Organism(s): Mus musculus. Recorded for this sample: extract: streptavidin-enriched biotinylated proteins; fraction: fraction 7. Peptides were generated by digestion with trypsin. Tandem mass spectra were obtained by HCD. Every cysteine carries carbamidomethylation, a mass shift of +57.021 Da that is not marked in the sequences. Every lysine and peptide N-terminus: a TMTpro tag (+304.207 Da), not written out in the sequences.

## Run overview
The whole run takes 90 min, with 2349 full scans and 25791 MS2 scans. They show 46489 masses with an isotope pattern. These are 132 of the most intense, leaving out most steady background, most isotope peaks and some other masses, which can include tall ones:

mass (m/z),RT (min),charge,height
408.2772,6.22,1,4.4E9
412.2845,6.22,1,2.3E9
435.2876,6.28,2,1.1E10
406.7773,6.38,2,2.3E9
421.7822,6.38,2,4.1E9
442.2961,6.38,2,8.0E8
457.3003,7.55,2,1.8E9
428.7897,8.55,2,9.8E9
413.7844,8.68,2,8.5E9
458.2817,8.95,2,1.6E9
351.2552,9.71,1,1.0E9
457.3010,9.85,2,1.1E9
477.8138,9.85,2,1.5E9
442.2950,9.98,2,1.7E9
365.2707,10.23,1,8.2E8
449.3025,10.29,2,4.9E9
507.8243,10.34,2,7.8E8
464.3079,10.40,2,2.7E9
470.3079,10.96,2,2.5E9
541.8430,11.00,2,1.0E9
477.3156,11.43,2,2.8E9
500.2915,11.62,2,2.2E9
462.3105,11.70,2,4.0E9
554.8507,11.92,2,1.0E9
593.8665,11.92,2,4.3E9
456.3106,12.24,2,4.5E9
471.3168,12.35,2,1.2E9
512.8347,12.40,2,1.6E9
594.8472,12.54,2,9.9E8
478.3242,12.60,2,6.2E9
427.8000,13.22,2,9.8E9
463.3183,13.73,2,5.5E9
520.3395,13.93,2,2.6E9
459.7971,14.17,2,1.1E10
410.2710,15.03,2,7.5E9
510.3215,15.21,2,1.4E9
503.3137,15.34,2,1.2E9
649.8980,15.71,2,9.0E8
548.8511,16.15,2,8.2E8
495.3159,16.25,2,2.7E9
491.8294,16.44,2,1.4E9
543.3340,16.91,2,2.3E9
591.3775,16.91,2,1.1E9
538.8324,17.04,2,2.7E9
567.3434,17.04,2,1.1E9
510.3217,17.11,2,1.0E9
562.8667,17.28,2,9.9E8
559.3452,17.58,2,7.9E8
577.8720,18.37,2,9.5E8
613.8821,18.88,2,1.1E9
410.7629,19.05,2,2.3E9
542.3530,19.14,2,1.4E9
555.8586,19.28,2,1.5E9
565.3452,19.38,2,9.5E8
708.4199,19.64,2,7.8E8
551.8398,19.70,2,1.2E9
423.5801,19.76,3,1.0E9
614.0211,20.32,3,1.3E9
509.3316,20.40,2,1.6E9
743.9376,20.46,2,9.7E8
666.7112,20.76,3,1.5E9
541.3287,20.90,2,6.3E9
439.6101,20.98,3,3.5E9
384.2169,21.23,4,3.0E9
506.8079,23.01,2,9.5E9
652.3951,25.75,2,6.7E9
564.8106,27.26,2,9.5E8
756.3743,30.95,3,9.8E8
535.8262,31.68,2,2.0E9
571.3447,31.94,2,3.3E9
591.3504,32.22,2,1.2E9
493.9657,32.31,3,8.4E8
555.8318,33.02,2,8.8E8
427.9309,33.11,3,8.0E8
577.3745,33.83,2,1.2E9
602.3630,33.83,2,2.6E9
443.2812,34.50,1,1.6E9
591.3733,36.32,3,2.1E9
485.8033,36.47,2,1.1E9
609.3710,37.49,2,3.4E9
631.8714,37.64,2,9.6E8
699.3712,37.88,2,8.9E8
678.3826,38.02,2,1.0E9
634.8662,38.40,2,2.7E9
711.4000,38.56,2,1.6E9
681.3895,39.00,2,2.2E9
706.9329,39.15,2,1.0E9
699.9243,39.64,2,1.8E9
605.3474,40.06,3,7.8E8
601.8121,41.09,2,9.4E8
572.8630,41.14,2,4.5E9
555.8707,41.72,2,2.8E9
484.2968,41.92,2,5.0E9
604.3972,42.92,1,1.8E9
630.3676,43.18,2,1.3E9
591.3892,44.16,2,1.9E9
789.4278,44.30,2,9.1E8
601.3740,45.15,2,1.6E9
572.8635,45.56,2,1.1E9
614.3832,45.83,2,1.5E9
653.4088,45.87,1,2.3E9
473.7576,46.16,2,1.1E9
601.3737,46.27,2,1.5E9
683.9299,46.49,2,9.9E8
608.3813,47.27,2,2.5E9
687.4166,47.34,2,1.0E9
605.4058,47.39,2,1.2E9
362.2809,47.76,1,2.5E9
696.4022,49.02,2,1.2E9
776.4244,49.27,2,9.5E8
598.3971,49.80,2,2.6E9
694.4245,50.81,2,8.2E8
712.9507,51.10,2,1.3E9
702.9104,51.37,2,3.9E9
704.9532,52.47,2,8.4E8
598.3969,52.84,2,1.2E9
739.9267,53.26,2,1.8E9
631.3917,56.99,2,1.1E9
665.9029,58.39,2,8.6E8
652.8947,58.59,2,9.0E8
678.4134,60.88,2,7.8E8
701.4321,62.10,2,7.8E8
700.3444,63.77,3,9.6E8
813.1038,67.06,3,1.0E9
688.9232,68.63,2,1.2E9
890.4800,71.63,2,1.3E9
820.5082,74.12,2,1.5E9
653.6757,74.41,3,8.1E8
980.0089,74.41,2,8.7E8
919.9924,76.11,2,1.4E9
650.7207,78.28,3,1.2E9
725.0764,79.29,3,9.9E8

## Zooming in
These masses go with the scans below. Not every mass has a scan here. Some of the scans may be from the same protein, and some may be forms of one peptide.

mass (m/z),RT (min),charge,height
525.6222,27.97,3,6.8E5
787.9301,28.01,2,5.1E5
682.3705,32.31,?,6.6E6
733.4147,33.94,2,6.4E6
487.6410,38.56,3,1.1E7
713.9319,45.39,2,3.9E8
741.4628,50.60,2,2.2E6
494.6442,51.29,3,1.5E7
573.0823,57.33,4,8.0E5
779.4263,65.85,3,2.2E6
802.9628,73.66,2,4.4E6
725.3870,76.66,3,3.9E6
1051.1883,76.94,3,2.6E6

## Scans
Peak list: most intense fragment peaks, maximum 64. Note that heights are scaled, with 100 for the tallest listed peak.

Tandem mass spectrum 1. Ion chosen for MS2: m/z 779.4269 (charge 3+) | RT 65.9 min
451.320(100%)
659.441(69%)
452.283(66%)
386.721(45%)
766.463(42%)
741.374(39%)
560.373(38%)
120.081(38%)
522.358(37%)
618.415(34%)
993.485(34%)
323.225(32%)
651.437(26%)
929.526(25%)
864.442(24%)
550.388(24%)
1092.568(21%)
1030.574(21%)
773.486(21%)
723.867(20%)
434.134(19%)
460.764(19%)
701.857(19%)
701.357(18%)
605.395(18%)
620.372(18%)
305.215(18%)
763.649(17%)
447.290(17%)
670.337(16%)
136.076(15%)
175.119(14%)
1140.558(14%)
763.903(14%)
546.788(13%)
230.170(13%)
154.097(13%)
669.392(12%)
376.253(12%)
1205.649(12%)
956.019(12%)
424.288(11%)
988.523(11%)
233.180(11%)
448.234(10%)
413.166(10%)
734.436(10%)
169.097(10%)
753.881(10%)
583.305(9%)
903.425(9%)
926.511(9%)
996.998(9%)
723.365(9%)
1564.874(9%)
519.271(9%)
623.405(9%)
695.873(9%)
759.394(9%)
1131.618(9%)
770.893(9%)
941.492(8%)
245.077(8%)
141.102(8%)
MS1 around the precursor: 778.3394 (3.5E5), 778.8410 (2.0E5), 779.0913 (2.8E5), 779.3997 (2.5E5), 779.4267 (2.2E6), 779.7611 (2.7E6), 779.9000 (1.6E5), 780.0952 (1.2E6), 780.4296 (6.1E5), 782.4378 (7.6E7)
Assigned peaks:
ion	m/z
y1	451.320
y2	550.388
y3	651.437
y4	766.463
y5	929.526
y6	1030.574
y7	1131.618
b1	376.253
b2	447.290
b3	560.373
b4	659.441
b5	773.486
b8	1092.568
b9	1205.649
int(NM[Oxidation]GD)	434.134
Y immonium	136.076
intact tag	305.215
Assignment: AALVNM[Oxidation]GDLTTYDTVK
Conf.: 0.99

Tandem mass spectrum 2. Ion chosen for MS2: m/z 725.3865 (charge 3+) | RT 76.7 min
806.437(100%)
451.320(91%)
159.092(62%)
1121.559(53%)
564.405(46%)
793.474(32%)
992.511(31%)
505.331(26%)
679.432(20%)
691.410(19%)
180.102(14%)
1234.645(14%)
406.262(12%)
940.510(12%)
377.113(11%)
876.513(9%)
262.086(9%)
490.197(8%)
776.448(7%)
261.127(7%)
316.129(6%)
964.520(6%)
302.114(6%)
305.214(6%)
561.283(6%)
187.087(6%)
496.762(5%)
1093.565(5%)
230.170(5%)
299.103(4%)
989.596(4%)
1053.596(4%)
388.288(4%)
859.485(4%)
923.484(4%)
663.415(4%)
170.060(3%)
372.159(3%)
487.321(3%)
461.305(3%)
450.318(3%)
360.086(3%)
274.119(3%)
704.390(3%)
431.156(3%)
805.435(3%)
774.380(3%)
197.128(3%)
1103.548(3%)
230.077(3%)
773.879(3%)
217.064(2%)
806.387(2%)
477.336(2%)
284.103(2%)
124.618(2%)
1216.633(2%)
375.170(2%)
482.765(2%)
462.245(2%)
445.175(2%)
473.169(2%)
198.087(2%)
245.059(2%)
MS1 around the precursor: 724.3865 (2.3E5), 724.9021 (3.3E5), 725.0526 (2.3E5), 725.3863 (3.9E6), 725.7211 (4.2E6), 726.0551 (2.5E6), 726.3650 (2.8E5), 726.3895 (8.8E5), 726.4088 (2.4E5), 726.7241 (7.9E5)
Assigned peaks:
ion	m/z
y1	451.320
y2	564.405
y3	679.432
y4	793.474
y5	940.510
y6	1053.596
b1	406.262
b2	505.331
b3	691.410
b4	806.437
b5	992.511
b6	1121.559
b7	1234.645
y4-NH3	776.448
y5-CH4SO	876.513
y5-NH3	923.484
y5-NH3^2	462.245
y6-CH4SO	989.596
b2-H2O	487.321
b6-H2O	1103.548
b7-H2O	1216.633
a2	477.336
a3	663.415
a5	964.520
a6	1093.565
int(ND)	230.077
int(LM[Oxidation])	261.127
int(M[Oxidation]N)	262.086
int(WD-CO)	274.119
int(WD)	302.114
int(WE)	316.129
int(LM[Oxidation]N)	375.170
int(M[Oxidation]ND)	377.113
int(DWE)	431.156
int(LM[Oxidation]ND)	490.197
W immonium	159.092
intact tag	305.214
Assignment: TVWDWELM[Oxidation]NDIK
Conf.: 0.99

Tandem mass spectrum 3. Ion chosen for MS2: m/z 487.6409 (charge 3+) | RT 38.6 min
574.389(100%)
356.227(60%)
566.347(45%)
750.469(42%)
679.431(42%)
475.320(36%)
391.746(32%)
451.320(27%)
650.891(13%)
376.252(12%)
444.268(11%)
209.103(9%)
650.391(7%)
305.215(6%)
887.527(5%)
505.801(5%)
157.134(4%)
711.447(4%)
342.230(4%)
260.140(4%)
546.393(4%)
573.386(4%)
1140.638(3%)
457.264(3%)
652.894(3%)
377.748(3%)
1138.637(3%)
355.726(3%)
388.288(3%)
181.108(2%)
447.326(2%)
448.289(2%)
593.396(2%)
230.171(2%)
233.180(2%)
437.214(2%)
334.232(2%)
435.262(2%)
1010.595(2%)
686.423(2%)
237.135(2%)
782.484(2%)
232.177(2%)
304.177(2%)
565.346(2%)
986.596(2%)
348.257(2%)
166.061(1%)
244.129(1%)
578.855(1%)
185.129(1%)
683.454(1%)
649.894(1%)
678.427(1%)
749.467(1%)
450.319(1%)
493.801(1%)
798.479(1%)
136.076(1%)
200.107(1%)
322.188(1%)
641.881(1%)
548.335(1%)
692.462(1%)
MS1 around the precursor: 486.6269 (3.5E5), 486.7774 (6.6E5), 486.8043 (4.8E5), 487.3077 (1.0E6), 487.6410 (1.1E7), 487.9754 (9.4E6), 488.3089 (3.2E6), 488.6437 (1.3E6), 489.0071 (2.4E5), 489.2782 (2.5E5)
Assigned peaks:
ion	m/z
y1	451.320
y2	566.347
y3	679.431
y4	750.469
y5	887.527
y5^2	444.268
y6	986.596
y6^2	493.801
b1	376.252
b2	475.320
b3	574.389
b4	711.447
b4^2	356.227
b5	782.484
b5^2	391.746
b6^2	448.289
b7	1010.595
b7^2	505.801
y2-H2O	548.335
y5-H2O^2	435.262
a1	348.257
a2	447.326
a3	546.393
a4	683.454
int(AL-CO)	157.134
int(HA-CO)	181.108
int(AL)	185.129
int(HA)	209.103
int(VH)	237.135
int(HAL)	322.188
int(HALD)	437.214
intact tag	305.215
Assignment: AVVHALDK
Conf.: 0.99

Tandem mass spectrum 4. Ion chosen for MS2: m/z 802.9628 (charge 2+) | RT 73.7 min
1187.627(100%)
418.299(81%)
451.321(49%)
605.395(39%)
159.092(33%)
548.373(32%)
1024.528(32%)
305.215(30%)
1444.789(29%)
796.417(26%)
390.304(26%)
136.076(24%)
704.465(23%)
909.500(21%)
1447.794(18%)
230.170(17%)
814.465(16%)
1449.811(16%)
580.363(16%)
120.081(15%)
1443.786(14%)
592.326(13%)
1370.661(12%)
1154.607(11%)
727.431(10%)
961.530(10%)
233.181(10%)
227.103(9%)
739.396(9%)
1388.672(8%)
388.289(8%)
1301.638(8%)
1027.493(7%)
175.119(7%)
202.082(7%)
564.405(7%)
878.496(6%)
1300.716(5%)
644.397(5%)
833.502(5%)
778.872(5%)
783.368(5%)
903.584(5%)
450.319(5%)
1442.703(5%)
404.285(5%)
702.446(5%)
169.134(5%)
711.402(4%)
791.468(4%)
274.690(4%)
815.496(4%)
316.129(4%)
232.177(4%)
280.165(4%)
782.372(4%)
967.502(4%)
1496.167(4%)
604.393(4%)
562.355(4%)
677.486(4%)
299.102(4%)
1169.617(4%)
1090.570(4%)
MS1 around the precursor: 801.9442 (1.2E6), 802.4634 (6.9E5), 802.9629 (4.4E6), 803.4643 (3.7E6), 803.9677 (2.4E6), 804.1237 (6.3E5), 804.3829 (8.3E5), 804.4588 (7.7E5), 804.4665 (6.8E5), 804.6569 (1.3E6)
Assigned peaks:
ion	m/z
y1	451.321
y2	580.363
y3	727.431
y4	814.465
y5	961.530
y6	1090.570
y7	1187.627
b1	418.299
b3	644.397
b4	791.468
b5	878.496
b7	1154.607
y2-H2O	562.355
y7-H2O	1169.617
a1	390.304
F immonium	120.081
intact tag	305.215
Assignment: LPEFSFEK
Conf.: 0.99

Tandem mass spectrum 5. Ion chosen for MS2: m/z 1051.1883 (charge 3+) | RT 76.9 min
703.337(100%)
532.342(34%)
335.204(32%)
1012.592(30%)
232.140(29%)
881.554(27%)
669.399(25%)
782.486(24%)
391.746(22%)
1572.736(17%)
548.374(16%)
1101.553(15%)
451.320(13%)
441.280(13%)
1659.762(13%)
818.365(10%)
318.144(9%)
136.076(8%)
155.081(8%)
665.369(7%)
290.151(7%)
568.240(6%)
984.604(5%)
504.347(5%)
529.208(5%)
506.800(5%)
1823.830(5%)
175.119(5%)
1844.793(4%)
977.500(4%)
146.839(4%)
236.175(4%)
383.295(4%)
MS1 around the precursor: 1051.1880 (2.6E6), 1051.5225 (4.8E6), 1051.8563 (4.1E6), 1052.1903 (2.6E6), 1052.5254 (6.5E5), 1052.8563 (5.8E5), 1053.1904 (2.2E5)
Assigned peaks: nothing assigned
Assignment: not identified

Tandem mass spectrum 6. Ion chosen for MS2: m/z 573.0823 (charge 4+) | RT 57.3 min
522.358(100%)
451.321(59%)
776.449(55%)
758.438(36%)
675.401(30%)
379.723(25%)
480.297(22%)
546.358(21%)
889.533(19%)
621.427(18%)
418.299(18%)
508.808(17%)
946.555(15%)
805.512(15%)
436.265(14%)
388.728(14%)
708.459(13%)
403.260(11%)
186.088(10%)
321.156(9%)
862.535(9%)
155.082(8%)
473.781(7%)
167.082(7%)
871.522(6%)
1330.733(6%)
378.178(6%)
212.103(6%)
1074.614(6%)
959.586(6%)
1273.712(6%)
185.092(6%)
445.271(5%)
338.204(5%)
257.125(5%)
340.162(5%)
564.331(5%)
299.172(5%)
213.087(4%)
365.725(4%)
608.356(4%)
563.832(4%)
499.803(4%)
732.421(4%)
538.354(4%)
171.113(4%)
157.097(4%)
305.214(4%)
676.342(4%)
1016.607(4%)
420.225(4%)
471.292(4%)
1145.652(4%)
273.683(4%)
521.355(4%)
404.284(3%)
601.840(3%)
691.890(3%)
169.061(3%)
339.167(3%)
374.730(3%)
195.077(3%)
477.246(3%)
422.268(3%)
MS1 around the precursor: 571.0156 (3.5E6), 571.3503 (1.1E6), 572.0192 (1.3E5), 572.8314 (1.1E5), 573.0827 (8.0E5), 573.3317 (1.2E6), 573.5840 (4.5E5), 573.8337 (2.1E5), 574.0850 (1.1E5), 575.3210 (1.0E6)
Assigned peaks:
ion	m/z
y1	451.321
y2	522.358
y3	621.427
y4	708.459
y5	805.512
y5^2	403.260
y6	862.535
y7	959.586
y7^2	480.297
y8	1016.607
y8^2	508.808
y11^2	608.356
b1	418.299
b2	546.358
b3	675.401
b4	776.449
b5	889.533
b6	946.555
b7	1074.614
b8	1145.652
b10	1273.712
b11	1330.733
y7-H2O^2	471.292
y8-H2O^2	499.803
y10-H2O^2	563.832
y13-H2O^2	691.890
b4-H2O	758.438
b5-H2O	871.522
int(GP)	155.082
int(PS-CO)	157.097
int(PS-H2O)	167.082
int(LG)	171.113
int(PS)	185.092
int(GQ)	186.088
int(GPG)	212.103
int(GQA)	257.125
int(LGQ)	299.172
int(PGPS)	339.167
intact tag	305.214
y10-H2O^2 iso1	564.331
Assignment: LQETLGQAGAGPGPSVAK
Conf.: 0.99

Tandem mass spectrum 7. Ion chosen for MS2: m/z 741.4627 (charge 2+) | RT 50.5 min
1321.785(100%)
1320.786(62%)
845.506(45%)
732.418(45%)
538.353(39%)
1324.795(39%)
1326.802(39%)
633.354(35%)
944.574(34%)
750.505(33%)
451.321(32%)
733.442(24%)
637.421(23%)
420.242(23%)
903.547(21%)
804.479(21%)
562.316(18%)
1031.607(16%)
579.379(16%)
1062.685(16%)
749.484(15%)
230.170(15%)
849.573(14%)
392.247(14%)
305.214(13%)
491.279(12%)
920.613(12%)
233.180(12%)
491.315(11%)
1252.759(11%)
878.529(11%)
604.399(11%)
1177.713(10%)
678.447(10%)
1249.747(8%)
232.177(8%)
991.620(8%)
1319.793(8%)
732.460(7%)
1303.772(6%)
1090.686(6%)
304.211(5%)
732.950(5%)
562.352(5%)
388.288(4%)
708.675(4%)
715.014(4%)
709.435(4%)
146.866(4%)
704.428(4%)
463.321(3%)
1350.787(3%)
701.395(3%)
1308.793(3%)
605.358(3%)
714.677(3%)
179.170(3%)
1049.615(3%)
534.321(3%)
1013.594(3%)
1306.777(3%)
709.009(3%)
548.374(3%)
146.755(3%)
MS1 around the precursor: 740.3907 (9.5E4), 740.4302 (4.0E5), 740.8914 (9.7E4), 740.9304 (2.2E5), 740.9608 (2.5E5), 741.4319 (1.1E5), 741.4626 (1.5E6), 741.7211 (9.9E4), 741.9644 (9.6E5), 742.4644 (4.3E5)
Assigned peaks:
ion	m/z
y1	451.321
y2	538.353
y3	637.421
y4	750.505
y5	849.573
y6	920.613
y8	1062.685
b1	420.242
b2	491.279
b3	562.316
b4	633.354
b5	732.418
b6	845.506
b7	944.574
b8	1031.607
b8-H2O	1013.594
a1	392.247
a3	534.321
a4	605.358
a5	704.428
precursor-H2O^2	732.460
precursor-NH3^2	732.950
intact tag	305.214
Assignment: DAAAVLVSK
Conf.: 0.99

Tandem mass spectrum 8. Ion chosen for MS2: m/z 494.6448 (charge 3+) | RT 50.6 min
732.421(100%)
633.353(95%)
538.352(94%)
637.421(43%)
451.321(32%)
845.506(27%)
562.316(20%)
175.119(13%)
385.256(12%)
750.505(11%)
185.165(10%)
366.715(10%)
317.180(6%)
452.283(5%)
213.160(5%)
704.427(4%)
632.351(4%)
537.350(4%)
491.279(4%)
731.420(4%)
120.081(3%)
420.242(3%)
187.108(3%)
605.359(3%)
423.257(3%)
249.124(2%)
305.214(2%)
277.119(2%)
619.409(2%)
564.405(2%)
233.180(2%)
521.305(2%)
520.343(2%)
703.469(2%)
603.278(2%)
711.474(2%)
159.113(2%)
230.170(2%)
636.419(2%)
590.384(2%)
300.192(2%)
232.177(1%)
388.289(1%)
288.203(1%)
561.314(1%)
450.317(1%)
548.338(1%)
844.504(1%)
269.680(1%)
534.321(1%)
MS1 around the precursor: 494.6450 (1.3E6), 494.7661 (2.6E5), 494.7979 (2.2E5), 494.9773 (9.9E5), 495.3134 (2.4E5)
The same neutral mass as scan 7, at another charge and at about the same time. Recurring here: scan 7's b3, b4, b5, b6, y1, y2, y3 and y4.
Assigned peaks:
ion	m/z
y1	451.321
y2	538.352
y2^2	269.680
y3	637.421
y4	750.505
b1	420.242
b2	491.279
b3	562.316
b4	633.353
b5	732.421
b6	845.506
y2-H2O	520.343
y3-H2O	619.409
a3	534.321
a4	605.359
a5	704.427
int(VS-CO)	159.113
int(VL-CO)	185.165
int(VS)	187.108
int(VL)	213.160
int(LVS)	300.192
intact tag	305.214
Assignment: DAAAVLVSK
Conf.: 0.99

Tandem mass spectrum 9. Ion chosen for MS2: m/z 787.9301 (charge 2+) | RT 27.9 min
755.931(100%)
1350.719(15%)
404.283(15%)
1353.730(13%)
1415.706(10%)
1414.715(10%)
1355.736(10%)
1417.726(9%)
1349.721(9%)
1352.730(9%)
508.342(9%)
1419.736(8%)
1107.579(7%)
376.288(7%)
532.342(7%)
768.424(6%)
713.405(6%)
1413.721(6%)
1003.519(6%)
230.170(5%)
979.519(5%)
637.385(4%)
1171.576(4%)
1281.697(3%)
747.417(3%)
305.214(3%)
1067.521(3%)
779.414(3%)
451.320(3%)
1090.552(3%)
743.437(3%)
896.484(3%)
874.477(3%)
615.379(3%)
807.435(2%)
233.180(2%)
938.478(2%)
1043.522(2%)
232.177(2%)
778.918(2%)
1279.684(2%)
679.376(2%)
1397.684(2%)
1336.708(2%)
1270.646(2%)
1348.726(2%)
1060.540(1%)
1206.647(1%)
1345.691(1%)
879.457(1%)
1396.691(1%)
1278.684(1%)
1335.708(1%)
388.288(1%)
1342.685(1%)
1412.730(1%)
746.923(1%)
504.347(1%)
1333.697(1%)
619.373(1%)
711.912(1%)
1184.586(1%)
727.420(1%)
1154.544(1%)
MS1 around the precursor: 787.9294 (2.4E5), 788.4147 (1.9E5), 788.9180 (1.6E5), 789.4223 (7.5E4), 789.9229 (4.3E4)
Assigned peaks:
ion	m/z
y1	451.320
y2	508.342
y3	637.385
y4	768.424
y5	896.484
y6	1043.522
y7	1171.576
b1	404.283
b2	532.342
b3	679.376
b4	807.435
b5	938.478
b6	1067.521
y3-H2O	619.373
y5-NH3	879.457
y6-CH4SO	979.519
y7-CH4SO	1107.579
y7-NH3	1154.544
b3-CH4SO	615.379
b4-CH4SO	743.437
b5-CH4SO	874.477
b6-CH4SO	1003.519
b7-CH4SO	1060.540
a1	376.288
a2	504.347
precursor-CH4SO^2	755.931
precursor-H2O^2	778.918
precursor-NH3^2	779.414
intact tag	305.214
Assignment: VQM[Oxidation]QMEGK
Conf.: 0.99

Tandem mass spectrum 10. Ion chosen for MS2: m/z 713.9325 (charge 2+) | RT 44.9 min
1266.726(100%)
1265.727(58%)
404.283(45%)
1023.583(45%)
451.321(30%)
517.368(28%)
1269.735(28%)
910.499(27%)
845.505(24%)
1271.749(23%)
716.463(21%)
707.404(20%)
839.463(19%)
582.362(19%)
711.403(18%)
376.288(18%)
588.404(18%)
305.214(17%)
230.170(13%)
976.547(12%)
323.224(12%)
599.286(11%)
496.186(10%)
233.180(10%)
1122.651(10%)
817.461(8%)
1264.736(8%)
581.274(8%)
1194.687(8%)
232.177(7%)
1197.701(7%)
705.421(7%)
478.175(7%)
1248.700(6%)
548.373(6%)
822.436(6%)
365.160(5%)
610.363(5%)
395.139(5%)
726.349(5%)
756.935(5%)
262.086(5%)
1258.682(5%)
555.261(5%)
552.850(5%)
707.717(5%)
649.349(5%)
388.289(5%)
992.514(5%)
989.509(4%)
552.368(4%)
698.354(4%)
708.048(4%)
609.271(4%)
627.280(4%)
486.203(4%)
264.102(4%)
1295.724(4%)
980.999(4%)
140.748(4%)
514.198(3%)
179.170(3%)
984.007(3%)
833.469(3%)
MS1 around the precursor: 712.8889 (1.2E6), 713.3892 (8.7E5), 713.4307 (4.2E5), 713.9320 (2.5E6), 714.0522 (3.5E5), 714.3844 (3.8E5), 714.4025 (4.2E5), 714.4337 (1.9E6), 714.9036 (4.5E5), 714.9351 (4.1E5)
Assigned peaks:
ion	m/z
y1	451.321
y2	582.362
y3	711.403
y4	839.463
y5	910.499
y6	1023.583
b1	404.283
b2	517.368
b3	588.404
b4	716.463
b5	845.505
b6	976.547
y4-NH3	822.436
a1	376.288
precursor-NH3^2	705.421
intact tag	305.214
Assignment: VLAQEMK
Conf.: 0.99

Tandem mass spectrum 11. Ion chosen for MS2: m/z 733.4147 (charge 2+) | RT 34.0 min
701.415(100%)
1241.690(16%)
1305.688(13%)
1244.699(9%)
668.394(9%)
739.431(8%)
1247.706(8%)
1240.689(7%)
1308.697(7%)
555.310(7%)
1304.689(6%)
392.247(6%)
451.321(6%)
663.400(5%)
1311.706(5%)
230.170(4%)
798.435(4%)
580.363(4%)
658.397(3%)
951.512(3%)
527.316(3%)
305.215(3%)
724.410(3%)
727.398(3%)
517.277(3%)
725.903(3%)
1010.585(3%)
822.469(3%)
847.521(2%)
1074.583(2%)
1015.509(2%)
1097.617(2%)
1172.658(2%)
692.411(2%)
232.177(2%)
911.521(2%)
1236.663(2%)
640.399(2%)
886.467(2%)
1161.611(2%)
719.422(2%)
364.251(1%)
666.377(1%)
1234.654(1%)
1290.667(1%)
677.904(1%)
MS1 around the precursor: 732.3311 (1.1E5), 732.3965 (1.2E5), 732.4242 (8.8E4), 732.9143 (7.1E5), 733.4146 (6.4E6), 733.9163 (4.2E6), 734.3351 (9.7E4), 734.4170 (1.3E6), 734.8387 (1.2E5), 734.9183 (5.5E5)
Assigned peaks:
ion	m/z
y1	451.321
y2	580.363
y3	727.398
y4	798.435
y5	911.521
y6	1074.583
b1	392.247
b2	555.310
b3	668.394
b4	739.431
b5	886.467
b6	1015.509
y3-CH4SO	663.400
y5-CH4SO	847.521
y6-CH4SO	1010.585
b5-CH4SO	822.469
b6-CH4SO	951.512
a1	364.251
a2	527.316
a3	640.399
precursor-CH4SO^2	701.415
precursor-H2O^2	724.410
intact tag	305.215
Assignment: SYLAM[Oxidation]EK
Conf.: 0.99

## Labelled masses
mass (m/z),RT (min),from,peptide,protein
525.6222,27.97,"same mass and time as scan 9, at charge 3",VQM[Oxidation]QMEGK,Slc25a27
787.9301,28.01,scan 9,VQM[Oxidation]QMEGK,Slc25a27
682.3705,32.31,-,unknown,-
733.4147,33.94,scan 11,SYLAM[Oxidation]EK,Mccc1
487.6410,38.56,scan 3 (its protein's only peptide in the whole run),AVVHALDK,Epg5 (rests on one peptide)
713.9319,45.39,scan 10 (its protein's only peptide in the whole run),VLAQEMK,Naa16 (rests on one peptide)
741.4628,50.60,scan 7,DAAAVLVSK,Tbcd
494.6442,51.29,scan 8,DAAAVLVSK,Tbcd
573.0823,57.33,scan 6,LQETLGQAGAGPGPSVAK,Ptpn23
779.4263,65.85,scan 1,AALVNM[Oxidation]GDLTTYDTVK,Slc25a27
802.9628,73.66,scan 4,LPEFSFEK,Lnpk
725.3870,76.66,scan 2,TVWDWELM[Oxidation]NDIK,Hsp90b1
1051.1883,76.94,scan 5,unknown,-

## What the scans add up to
- Scans 1 and 9: 2 peptides of Mitochondrial uncoupling protein 4 (Slc25a27, Q9D6D0). These scans cover residues 152-159 and 199-214 of its 322 residues.